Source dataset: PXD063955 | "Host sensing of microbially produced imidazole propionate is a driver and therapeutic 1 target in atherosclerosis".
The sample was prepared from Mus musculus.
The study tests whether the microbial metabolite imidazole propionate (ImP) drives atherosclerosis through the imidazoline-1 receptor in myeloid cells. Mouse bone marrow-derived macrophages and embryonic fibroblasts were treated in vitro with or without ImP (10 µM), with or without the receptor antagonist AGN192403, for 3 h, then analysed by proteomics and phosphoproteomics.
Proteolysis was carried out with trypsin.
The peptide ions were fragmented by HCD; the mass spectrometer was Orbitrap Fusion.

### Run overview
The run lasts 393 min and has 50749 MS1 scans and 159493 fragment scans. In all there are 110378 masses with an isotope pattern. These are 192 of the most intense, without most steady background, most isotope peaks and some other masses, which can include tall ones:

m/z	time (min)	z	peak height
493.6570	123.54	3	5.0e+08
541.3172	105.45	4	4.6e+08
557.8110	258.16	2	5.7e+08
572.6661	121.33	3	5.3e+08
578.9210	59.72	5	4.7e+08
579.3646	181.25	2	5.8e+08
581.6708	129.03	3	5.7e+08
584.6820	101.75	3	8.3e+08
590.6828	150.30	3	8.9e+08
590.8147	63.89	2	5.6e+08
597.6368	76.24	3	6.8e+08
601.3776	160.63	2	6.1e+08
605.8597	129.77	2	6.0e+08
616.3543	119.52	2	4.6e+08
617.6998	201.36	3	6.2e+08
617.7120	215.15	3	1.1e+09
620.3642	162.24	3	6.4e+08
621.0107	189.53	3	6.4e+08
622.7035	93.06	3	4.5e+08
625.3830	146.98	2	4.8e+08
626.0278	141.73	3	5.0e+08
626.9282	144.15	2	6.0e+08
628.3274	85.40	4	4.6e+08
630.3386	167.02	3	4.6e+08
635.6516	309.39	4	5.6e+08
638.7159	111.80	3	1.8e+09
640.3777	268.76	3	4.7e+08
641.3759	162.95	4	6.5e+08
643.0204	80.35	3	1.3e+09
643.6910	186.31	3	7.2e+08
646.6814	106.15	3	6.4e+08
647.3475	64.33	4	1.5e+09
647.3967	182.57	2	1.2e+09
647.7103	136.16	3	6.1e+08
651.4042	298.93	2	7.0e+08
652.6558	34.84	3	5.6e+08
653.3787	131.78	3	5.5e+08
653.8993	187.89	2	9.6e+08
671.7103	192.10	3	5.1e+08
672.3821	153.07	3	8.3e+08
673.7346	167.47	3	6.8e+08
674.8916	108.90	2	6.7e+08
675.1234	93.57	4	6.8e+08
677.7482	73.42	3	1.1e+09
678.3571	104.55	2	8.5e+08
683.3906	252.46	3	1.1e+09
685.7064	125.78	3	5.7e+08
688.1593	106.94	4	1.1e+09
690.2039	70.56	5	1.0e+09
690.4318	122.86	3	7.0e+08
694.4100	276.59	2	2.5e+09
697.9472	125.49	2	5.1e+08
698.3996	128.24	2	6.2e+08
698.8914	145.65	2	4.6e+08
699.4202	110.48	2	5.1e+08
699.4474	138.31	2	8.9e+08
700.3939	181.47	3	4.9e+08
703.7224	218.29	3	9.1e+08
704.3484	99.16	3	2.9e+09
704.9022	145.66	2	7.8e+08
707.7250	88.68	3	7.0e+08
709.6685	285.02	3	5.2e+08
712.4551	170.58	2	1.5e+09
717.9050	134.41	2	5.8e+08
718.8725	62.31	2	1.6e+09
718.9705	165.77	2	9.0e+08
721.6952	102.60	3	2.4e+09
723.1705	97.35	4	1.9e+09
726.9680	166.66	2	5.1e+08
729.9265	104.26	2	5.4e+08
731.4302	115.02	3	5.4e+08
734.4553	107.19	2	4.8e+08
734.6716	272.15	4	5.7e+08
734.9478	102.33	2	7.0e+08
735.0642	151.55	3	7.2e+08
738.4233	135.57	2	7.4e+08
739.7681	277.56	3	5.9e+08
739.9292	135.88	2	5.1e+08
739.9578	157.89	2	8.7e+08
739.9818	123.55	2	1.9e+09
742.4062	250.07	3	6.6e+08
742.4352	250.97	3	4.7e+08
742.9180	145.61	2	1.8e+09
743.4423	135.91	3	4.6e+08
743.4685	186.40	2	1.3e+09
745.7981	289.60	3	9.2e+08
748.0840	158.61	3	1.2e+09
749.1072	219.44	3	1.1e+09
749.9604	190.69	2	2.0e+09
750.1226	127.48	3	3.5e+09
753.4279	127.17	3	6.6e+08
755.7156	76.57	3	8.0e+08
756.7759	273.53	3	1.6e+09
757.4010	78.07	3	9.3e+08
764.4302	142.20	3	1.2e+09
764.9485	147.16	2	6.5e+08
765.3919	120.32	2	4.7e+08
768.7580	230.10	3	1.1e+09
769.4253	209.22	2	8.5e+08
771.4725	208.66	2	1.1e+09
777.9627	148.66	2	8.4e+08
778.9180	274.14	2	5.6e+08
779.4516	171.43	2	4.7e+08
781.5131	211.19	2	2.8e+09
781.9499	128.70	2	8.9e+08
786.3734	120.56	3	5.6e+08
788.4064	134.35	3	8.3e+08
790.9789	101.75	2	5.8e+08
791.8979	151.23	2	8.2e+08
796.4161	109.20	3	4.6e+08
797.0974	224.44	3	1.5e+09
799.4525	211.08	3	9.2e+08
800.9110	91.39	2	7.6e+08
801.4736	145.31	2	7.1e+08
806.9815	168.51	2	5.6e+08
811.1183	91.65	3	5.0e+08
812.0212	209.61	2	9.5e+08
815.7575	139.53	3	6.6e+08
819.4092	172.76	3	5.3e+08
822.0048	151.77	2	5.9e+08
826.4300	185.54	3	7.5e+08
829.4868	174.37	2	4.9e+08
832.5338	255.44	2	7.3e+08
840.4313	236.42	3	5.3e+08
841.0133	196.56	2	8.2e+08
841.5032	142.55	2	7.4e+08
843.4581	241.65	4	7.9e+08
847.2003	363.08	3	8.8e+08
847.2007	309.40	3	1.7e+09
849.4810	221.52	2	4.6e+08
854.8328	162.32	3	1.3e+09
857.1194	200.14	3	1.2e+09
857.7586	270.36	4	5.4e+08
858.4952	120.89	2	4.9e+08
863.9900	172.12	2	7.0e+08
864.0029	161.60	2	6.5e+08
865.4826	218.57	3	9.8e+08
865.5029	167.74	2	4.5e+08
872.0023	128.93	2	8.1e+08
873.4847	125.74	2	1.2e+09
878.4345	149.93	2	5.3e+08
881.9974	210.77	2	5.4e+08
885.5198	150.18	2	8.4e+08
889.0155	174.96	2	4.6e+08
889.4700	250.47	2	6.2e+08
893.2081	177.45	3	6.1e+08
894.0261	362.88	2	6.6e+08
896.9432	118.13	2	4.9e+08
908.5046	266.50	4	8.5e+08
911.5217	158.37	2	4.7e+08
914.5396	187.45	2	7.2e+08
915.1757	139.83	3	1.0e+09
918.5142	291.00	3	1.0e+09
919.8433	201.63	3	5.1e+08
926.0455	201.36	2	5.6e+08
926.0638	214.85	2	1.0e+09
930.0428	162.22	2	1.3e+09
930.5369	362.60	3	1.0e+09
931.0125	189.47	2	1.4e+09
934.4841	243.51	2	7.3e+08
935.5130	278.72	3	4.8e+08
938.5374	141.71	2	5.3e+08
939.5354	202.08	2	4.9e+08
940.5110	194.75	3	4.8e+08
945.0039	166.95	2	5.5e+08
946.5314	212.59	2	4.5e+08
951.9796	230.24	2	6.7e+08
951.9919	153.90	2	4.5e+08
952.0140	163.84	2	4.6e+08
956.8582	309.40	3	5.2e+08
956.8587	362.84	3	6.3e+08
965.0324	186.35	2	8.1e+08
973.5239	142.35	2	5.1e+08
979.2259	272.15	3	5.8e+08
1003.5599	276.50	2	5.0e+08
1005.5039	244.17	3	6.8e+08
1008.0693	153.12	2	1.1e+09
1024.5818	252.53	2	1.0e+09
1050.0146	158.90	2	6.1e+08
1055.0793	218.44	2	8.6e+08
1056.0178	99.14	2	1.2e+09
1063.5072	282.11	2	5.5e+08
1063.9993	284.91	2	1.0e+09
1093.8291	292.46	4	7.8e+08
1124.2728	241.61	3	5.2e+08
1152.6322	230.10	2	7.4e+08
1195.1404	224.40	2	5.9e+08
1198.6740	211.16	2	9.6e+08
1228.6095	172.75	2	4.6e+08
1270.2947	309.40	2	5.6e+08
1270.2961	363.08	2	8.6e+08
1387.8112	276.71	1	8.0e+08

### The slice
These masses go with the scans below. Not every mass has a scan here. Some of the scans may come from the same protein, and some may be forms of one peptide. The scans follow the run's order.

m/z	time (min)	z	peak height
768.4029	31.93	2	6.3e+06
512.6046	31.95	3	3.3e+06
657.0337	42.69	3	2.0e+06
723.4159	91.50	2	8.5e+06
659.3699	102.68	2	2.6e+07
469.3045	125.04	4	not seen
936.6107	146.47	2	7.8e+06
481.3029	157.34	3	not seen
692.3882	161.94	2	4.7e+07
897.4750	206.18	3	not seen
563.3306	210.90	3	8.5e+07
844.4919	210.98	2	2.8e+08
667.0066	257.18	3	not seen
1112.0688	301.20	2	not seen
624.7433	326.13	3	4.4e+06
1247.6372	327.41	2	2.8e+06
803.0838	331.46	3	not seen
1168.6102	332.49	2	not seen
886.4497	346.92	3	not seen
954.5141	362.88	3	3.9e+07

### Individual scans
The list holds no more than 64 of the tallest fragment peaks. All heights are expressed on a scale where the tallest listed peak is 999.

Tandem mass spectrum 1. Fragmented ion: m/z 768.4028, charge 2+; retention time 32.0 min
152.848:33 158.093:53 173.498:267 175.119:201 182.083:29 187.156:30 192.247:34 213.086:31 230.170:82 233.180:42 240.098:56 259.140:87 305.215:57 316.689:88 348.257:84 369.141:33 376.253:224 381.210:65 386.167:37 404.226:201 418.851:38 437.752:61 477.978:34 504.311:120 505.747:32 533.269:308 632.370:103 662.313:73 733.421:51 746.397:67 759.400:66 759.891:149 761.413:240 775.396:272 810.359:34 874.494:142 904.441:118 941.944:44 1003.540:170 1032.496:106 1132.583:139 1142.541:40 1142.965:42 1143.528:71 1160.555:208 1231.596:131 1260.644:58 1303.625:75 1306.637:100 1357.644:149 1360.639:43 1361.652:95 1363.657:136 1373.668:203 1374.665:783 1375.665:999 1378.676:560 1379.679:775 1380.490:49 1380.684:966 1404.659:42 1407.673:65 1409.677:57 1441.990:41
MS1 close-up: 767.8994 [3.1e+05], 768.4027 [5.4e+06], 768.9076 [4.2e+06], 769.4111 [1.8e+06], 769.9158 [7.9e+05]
Shortlist:
#1 [TMTpro]-AQQELEEQTR [0.99]
Protein: Moesin (Msn, P26041)
Peak annotations:
175.119 y1
404.226 y3
533.269 y4
662.313 y5
775.396 y6
904.441 y7
1032.496 y8
1160.555 y9
376.253 b1
504.311 b2
632.370 b3
761.413 b4
874.494 b5
1003.540 b6
1132.583 b7
1260.644 b8
158.093 y1-17
259.140 y2-17
1142.541 y9-18
1143.528 y9-17
348.257 a1
733.421 a4
759.400 precursor-18^2+
759.891 precursor-17^2+
386.167 int QQE
305.215 tag ion

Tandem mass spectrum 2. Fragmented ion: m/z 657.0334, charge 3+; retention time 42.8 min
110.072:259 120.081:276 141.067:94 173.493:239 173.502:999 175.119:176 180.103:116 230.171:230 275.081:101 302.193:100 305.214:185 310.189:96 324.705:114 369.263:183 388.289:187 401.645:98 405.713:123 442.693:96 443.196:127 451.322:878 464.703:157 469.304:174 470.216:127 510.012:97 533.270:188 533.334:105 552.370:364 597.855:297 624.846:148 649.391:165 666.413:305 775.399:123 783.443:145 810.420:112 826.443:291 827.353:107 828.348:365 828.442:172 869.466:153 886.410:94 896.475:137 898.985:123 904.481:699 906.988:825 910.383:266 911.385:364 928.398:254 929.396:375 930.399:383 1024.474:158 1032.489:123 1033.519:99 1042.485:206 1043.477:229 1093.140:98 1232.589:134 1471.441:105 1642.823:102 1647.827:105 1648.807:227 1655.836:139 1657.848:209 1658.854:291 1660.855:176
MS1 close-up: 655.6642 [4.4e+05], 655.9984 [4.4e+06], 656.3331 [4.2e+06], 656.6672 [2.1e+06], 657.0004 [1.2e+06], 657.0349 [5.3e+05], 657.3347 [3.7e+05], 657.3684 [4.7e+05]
Against scan 1, this peptide measures about 433.29 Da heavier. Recurring here: that scan's y1, y4, y6 and y8.
Shortlist:
#1 [TMTpro]-K[TMTpro]AQ[Deamidated]QELEEQTR [0.75]
#2 none of these [0.25]
Protein: Moesin (Msn, P26041), if the peptide is right
Peak annotations:
175.119 y1
533.270 y4
775.399 y6
1032.489 y8
1232.589 y10
369.263 b1^2+
469.304 b3^2+
533.334 b4^2+
597.855 b5^2+
783.443 b8^2+
305.214 tag ion

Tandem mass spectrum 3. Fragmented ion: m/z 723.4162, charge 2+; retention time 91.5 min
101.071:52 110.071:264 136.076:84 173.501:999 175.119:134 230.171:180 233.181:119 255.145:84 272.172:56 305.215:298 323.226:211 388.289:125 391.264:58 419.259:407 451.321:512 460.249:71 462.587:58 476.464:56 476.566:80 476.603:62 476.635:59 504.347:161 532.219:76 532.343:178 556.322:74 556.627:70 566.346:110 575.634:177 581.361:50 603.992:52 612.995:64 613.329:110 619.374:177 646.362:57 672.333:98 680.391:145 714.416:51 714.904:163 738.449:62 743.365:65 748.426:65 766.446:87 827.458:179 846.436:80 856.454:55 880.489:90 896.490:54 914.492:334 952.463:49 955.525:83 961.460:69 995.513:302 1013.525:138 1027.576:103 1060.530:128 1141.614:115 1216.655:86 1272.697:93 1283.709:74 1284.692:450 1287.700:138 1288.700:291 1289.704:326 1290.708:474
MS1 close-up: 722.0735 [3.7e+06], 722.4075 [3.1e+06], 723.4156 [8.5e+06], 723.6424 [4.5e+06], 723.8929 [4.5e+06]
Shortlist:
#1 [TMTpro]-NISFNDK[TMTpro] [0.99]
Protein: Moesin (Msn, P26041) (or a close relative)
Peak annotations:
451.321 y1
566.346 y2
680.391 y3
827.458 y4
914.492 y5
1027.576 y6
419.259 b1
532.343 b2
619.374 b3
766.446 b4
880.489 b5
995.513 b6
896.490 y5-18
748.426 b4-18
391.264 a1
504.347 a2
738.449 a4
714.416 precursor-18^2+
714.904 precursor-17^2+
305.215 tag ion

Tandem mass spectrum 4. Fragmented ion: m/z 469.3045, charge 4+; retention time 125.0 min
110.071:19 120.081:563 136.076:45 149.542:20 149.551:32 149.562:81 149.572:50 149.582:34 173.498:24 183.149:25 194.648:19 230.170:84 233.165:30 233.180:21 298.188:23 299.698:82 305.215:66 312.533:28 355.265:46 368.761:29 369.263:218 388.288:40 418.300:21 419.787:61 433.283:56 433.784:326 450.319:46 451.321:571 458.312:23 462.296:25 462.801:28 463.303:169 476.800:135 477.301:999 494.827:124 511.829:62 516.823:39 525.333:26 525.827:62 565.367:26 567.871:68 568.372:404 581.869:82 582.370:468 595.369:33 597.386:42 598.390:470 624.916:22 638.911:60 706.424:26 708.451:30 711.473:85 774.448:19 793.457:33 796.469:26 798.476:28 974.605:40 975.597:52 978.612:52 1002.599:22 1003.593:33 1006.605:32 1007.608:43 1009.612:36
Shortlist:
#1 [TMTpro]-K[TMTpro]ESPLLFK[TMTpro] [0.99]
Protein: Moesin (Msn, P26041)
Peak annotations:
451.321 y1
598.390 y2
299.698 y2^2+
711.473 y3
369.263 b1^2+
433.784 b2^2+
477.301 b3^2+
525.827 b4^2+
582.370 b5^2+
638.911 b6^2+
516.823 b4-18^2+
120.081 imm(F)
305.215 tag ion

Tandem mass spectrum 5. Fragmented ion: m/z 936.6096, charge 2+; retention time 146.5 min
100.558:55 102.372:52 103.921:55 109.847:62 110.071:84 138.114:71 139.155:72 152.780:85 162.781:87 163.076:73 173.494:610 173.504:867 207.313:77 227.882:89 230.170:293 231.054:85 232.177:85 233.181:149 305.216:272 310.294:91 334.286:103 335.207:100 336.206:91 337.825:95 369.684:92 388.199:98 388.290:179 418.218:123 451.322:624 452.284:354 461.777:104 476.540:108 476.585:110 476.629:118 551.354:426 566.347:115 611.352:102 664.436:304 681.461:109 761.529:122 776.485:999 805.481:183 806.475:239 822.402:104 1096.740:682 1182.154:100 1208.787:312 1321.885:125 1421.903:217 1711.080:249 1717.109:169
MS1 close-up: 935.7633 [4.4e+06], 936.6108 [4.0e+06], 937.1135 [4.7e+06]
Shortlist:
#1 [TMTpro]-FVIK[TMTpro]PIDK[TMTpro] [0.99]
Protein: Moesin (Msn, P26041) (or a close relative)
Peak annotations:
451.322 y1
566.347 y2
776.485 y4
1208.787 y5
1321.885 y6
452.284 b1
551.354 b2
664.436 b3
1096.740 b4
1421.903 b7
305.216 tag ion

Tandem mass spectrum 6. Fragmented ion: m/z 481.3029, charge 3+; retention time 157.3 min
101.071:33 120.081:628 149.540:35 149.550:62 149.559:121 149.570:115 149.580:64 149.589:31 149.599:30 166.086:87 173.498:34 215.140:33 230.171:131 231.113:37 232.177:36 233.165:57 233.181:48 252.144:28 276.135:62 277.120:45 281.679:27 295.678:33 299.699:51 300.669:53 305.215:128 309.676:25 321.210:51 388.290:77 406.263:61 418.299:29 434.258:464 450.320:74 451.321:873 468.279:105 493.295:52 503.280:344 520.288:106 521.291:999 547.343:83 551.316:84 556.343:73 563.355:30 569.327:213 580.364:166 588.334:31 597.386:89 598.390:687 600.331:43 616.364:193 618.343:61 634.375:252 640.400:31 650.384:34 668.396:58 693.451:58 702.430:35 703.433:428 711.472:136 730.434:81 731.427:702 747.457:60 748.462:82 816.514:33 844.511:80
Compared with scan 4, this peptide measures about 432.30 Da lighter. Shared peaks include scan 4's y1, y2, y2^2+ and y3.
Shortlist:
#1 [TMTpro]-ESPLLFK[TMTpro] [0.99]
Protein: Moesin (Msn, P26041)
Peak annotations:
451.321 y1
598.390 y2
299.699 y2^2+
711.472 y3
434.258 b1
521.291 b2
618.343 b3
731.427 b4
844.511 b5
503.280 b2-18
600.331 b3-18
406.263 a1
493.295 a2
703.433 a4
816.514 a5
120.081 imm(F)
305.215 tag ion

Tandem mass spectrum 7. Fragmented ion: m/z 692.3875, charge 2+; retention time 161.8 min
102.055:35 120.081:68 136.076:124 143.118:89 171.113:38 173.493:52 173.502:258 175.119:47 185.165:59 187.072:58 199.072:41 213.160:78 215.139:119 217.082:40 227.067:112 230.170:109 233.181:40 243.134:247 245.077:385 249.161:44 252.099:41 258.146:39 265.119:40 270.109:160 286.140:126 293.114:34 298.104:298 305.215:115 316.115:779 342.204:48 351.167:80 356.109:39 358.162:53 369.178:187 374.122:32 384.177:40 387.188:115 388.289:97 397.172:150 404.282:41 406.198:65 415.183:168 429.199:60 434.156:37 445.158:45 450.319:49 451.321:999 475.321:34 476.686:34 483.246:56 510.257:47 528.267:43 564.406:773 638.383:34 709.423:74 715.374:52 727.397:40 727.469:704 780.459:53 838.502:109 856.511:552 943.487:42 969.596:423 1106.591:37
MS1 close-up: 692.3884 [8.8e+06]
Shortlist:
#1 EDAVLEYLK[TMTpro] [0.99]
Protein: Moesin (Msn, P26041)
Peak annotations:
451.321 y1
564.406 y2
727.469 y3
856.511 y4
969.596 y5
245.077 b2
316.115 b3
415.183 b4
528.267 b5
838.502 y4-18
227.067 b2-18
298.104 b3-18
397.172 b4-18
510.257 b5-18
102.055 a1
217.082 a2
387.188 a4
143.118 int AV-28
171.113 int AV
185.165 int VL-28
187.072 int DA
213.160 int VL
215.139 int LE-28
243.134 int LE
265.119 int EY-28
286.140 int DAV
293.114 int EY
342.204 int VLE
406.198 int LEY
136.076 imm(Y)
305.215 tag ion

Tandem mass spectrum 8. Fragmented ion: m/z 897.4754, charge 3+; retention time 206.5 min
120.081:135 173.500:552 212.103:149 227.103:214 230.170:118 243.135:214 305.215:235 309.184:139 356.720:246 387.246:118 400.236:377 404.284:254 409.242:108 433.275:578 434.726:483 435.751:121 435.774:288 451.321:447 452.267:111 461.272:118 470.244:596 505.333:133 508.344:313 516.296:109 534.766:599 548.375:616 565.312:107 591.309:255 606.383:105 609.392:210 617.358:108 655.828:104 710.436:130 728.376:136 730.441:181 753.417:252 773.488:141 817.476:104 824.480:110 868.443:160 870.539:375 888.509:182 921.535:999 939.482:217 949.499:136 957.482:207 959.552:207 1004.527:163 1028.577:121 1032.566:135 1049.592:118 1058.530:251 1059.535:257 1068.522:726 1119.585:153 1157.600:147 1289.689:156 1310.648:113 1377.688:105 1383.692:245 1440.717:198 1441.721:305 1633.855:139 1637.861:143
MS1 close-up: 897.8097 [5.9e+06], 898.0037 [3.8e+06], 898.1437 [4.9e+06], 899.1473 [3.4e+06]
Shortlist:
#1 [TMTpro]-VTTM[Oxidation]DAELEFAIQPNTTGK[TMTpro] [0.99]
Protein: Moesin (Msn, P26041) (or a close relative)
Peak annotations:
451.321 y1
508.344 y2
609.392 y3
710.436 y4
824.480 y5
921.535 y6
461.272 y6^2+
1049.592 y7
617.358 y9^2+
404.284 b1
505.333 b2
606.383 b3
753.417 b4
868.443 b5
939.482 b6
1068.522 b7
1310.648 b9
452.267 y6-18^2+
1032.566 y7-17
516.296 y7-18^2+
1004.527 b7-64
120.081 imm(F)
305.215 tag ion

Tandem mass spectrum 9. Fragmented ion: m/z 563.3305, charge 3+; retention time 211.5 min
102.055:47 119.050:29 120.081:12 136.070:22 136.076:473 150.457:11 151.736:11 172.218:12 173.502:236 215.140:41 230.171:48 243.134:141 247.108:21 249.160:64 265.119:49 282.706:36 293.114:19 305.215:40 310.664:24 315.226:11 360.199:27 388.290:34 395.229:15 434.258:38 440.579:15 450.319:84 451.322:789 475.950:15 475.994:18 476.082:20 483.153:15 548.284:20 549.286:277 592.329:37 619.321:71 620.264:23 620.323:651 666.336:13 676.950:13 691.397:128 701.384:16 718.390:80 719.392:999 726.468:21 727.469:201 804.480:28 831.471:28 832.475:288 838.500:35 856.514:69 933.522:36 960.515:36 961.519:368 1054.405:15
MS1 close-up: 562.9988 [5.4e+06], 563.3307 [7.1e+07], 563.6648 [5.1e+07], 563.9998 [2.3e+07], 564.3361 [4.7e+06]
Relative to scan 7, the neutral mass is about 304.21 Da heavier. Shared peaks include that scan's y1, y3 and y4. Shifted by that mass: scan 7's b2 to 549.286, b3 to 620.323, b4 to 719.392, b5 to 832.475.
Shortlist:
#1 [TMTpro]-EDAVLEYLK[TMTpro] [0.99]
Protein: Moesin (Msn, P26041)
Peak annotations:
451.322 y1
282.706 y2^2+
727.469 y3
856.514 y4
434.258 b1
549.286 b2
620.323 b3
719.392 b4
832.475 b5
961.519 b6
838.500 y4-18
701.384 b4-18
592.329 a3
691.397 a4
804.480 a5
933.522 a6
215.140 int LE-28
243.134 int LE
265.119 int EY-28
293.114 int EY
102.055 imm(E)
136.076 imm(Y)
305.215 tag ion

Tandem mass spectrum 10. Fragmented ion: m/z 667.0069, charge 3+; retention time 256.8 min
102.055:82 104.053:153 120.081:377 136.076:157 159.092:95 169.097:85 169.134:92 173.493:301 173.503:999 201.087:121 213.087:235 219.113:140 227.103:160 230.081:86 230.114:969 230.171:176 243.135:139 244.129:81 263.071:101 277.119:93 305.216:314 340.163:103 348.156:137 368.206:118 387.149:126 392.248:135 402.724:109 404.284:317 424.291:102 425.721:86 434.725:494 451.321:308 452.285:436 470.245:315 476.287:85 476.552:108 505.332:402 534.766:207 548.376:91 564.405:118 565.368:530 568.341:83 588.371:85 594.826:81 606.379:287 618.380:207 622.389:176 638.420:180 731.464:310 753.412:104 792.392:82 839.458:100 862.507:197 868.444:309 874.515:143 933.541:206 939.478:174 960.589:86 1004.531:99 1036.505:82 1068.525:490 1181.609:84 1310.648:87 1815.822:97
Against scan 8, the neutral mass is about 691.41 Da lighter. Recurring here: that scan's b1, b2, b3, b4, b5, b6, b7 and b9.
Shortlist:
#1 [TMTpro]-VTTM[Oxidation]DAELEFAIQPN [0.99]
Protein: Moesin (Msn, P26041) (or a close relative)
Peak annotations:
230.114 y2
404.284 b1
505.332 b2
606.379 b3
753.412 b4
868.444 b5
939.478 b6
1068.525 b7
1181.609 b8
1310.648 b9
213.087 y2-17
340.163 y3-18
588.371 b3-18
1004.531 b7-64
348.156 int EFA
102.055 imm(E)
104.053 imm(M)
120.081 imm(F)
305.216 tag ion

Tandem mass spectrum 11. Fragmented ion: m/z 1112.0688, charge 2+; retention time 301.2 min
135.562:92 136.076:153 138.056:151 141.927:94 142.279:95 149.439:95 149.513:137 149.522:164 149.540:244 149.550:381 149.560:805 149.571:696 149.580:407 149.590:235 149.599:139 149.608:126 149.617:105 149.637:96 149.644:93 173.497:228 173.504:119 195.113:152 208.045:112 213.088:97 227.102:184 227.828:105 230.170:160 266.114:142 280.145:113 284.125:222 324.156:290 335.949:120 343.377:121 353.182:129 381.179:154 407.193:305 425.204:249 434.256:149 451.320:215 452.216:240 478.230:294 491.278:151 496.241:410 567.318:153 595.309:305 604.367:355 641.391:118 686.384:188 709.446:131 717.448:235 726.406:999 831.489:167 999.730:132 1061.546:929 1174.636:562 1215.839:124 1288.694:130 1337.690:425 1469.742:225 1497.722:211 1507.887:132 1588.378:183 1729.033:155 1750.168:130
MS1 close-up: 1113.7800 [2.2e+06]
Shortlist:
#1 [TMTpro]-EGILNDDIYC[Carbamidomethyl]PPETAVL [0.99]
Protein: Moesin (Msn, P26041)
Peak annotations:
726.406 y7
434.256 b1
491.278 b2
604.367 b3
717.448 b4
831.489 b5
1061.546 b7
1174.636 b8
1337.690 b9
1497.722 b10
324.156 int PPE
425.204 int PPET
496.241 int PPETA
595.309 int PPETAV
136.076 imm(Y)

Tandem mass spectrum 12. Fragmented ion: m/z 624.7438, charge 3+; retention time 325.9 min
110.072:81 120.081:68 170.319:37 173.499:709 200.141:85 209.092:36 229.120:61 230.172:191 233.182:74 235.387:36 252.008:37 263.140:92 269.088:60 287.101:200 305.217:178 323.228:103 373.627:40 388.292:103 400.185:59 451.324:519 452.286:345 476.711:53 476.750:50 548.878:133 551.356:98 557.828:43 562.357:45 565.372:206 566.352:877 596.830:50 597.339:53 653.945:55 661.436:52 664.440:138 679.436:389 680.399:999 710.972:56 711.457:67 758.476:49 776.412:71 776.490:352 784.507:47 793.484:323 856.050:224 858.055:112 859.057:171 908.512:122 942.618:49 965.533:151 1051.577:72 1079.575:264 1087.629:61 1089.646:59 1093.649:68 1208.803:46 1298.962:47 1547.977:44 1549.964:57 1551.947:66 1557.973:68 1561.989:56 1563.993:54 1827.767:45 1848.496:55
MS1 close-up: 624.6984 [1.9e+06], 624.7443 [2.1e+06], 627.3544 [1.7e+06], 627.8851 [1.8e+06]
Same neutral mass as scan 5, in a different charge state, but 179 min later. Recurring here: that scan's b1, b2, b3, y1, y2, y4 and y5.
Shortlist:
#1 [TMTpro]-FVIK[TMTpro]PIDK[TMTpro] [0.99]
Protein: Moesin (Msn, P26041) (or a close relative)
Peak annotations:
451.324 y1
566.352 y2
679.436 y3
776.490 y4
1208.803 y5
710.972 y7^2+
452.286 b1
551.356 b2
664.440 b3
548.878 b4^2+
653.945 b6^2+
711.457 b7^2+
758.476 y4-18
120.081 imm(F)
305.217 tag ion

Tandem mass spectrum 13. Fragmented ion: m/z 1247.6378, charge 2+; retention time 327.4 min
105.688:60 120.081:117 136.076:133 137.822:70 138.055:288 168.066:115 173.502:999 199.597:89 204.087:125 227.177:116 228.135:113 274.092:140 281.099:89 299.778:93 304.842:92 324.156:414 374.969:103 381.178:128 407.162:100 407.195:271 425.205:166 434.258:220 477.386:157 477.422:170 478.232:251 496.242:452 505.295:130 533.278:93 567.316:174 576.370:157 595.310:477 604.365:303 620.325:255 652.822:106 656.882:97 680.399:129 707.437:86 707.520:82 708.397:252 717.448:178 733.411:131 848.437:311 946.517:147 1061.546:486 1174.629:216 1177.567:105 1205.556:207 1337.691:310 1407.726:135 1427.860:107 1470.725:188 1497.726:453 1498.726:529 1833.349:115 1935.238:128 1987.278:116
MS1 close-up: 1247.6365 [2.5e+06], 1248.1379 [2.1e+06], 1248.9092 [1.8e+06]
Compared with scan 11, this peptide measures about 271.14 Da heavier. Recurring here: that scan's b1, b3, b4, b7, b8, b9 and b10.
Shortlist:
#1 [TMTpro]-EGILNDDIYC[Carbamidomethyl]PPETAVLLAS [0.90]
Protein: Moesin (Msn, P26041)
Peak annotations:
434.258 b1
604.365 b3
717.448 b4
946.517 b6
1061.546 b7
1174.629 b8
1337.691 b9
1497.726 b10
576.370 a3
324.156 int PPE
425.205 int PPET
496.242 int PPETA
595.310 int PPETAV
136.076 imm(Y)
1498.726 b10 M+1

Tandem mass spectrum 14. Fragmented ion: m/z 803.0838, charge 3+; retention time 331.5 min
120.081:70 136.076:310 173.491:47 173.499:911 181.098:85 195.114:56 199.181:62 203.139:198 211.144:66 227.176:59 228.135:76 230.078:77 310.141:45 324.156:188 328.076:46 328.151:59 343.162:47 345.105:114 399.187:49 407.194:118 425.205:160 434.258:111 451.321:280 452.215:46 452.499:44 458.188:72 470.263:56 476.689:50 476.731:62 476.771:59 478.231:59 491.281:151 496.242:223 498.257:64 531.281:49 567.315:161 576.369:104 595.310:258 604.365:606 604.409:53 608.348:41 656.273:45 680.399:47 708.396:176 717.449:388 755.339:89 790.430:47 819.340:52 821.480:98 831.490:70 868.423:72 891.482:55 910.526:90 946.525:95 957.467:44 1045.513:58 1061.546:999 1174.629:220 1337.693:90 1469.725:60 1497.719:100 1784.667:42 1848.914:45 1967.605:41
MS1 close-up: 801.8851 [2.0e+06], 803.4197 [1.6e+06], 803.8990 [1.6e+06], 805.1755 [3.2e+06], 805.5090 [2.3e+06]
Compared with scan 13, this peptide measures about 87.03 Da lighter. Recurring here: scan 13's b1, b3, b4, b6, b7, b8, b9 and b10.
Shortlist:
#1 [TMTpro]-EGILNDDIYC[Carbamidomethyl]PPETAVLLA [0.99]
Protein: Moesin (Msn, P26041)
Peak annotations:
203.139 y2
910.526 y9
434.258 b1
491.281 b2
604.365 b3
717.449 b4
831.490 b5
946.525 b6
1061.546 b7
1174.629 b8
1337.693 b9
1497.719 b10
576.369 a3
1469.725 a10
195.114 int PP
199.181 int IL-28
227.176 int IL
228.135 int LN
230.078 int ND
310.141 int PET-18
324.156 int PPE
328.151 int PET
343.162 int LND
345.105 int NDD
399.187 int PETA
425.205 int PPET
458.188 int LNDD
496.242 int PPETA
498.257 int PETAV
595.310 int PPETAV
136.076 imm(Y)

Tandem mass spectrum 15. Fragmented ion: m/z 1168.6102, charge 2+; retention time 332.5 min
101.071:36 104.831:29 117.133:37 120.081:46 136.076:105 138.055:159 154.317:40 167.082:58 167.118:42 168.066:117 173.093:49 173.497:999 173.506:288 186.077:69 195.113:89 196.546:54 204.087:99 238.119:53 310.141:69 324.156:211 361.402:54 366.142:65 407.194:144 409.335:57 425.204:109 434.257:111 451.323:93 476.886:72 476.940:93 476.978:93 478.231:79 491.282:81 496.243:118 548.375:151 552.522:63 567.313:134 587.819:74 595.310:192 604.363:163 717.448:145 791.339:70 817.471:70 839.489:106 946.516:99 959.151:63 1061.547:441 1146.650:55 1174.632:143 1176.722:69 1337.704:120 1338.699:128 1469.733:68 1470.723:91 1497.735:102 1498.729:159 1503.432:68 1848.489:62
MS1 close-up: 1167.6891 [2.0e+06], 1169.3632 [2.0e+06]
Against scan 14, the neutral mass is about 71.02 Da lighter. Shared peaks include that scan's b2, b3, b4, b6, b7, b8, b9 and b10. Moved by the same mass: scan 14's y9 to 839.489 (y8 here).
Shortlist:
#1 [TMTpro]-EGILNDDIYC[Carbamidomethyl]PPETAVLL [0.99]
Protein: Moesin (Msn, P26041)
Peak annotations:
839.489 y8
434.257 b1
491.282 b2
604.363 b3
717.448 b4
946.516 b6
1061.547 b7
1174.632 b8
1337.704 b9
1497.735 b10
1469.733 a10
324.156 int PPE
425.204 int PPET
496.243 int PPETA
595.310 int PPETAV
136.076 imm(Y)
1338.699 b9 M+1
1498.729 b10 M+1

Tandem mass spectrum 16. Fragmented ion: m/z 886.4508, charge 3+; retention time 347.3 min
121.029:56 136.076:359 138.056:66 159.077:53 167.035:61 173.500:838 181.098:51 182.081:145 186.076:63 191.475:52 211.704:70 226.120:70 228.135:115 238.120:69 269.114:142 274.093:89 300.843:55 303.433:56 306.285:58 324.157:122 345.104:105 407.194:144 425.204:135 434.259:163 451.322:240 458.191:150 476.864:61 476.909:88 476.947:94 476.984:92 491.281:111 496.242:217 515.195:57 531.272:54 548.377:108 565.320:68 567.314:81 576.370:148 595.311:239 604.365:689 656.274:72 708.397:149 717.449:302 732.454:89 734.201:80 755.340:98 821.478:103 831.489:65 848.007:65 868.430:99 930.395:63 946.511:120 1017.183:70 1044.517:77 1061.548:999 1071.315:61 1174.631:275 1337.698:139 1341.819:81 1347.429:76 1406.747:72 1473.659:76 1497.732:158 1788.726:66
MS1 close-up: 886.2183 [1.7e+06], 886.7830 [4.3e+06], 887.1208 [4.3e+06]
Compared with scan 13, the neutral mass is about 163.07 Da heavier. Shared peaks include that scan's b1, b3, b4, b7, b8, b9 and b10.
Shortlist:
#1 [TMTpro]-EGILNDDIYC[Carbamidomethyl]PPETAVLLASY [0.99]
Protein: Moesin (Msn, P26041)
Peak annotations:
182.081 y1
269.114 y2
434.259 b1
491.281 b2
604.365 b3
717.449 b4
831.489 b5
1061.548 b7
1174.631 b8
1337.698 b9
1497.732 b10
1044.517 b7-17
576.370 a3
159.077 int AS
228.135 int LN
324.157 int PPE
345.104 int NDD
425.204 int PPET
458.191 int LNDD
496.242 int PPETA
595.311 int PPETAV
136.076 imm(Y)

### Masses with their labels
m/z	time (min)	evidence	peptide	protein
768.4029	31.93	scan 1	[TMTpro]-AQQELEEQTR	Msn
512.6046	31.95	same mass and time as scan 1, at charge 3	[TMTpro]-AQQELEEQTR	Msn
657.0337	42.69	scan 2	[TMTpro]-K[TMTpro]AQ[Deamidated]QELEEQTR (uncertain)	Msn, if the peptide is right
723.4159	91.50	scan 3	[TMTpro]-NISFNDK[TMTpro]	Msn (or a close relative)
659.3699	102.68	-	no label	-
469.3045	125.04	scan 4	[TMTpro]-K[TMTpro]ESPLLFK[TMTpro]	Msn
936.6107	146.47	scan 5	[TMTpro]-FVIK[TMTpro]PIDK[TMTpro]	Msn (or a close relative)
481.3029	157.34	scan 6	[TMTpro]-ESPLLFK[TMTpro]	Msn
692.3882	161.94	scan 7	EDAVLEYLK[TMTpro]	Msn
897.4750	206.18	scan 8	[TMTpro]-VTTM[Oxidation]DAELEFAIQPNTTGK[TMTpro]	Msn (or a close relative)
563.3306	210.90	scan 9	[TMTpro]-EDAVLEYLK[TMTpro]	Msn
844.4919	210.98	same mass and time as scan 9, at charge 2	[TMTpro]-EDAVLEYLK[TMTpro]	Msn
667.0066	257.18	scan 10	[TMTpro]-VTTM[Oxidation]DAELEFAIQPN	Msn (or a close relative)
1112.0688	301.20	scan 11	[TMTpro]-EGILNDDIYC[Carbamidomethyl]PPETAVL	Msn
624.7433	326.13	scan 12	[TMTpro]-FVIK[TMTpro]PIDK[TMTpro]	Msn (or a close relative)
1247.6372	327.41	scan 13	[TMTpro]-EGILNDDIYC[Carbamidomethyl]PPETAVLLAS	Msn
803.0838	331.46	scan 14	[TMTpro]-EGILNDDIYC[Carbamidomethyl]PPETAVLLA	Msn
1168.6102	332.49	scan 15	[TMTpro]-EGILNDDIYC[Carbamidomethyl]PPETAVLL	Msn
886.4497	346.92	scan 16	[TMTpro]-EGILNDDIYC[Carbamidomethyl]PPETAVLLASY	Msn
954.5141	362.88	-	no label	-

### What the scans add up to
- Scans 1, 3, 4, 5, 6, 7, 8, 9, 10, 11, 12, 13, 14, 15 and 16: 13 peptides of Moesin (Msn, P26041). These scans cover residues 9-27, 72-79, 108-128, 185-193, 247-253, 255-262 and 361-370 of its 577 residues. 4 of the peptides could also come from a close relative. Scan 2 may belong here too.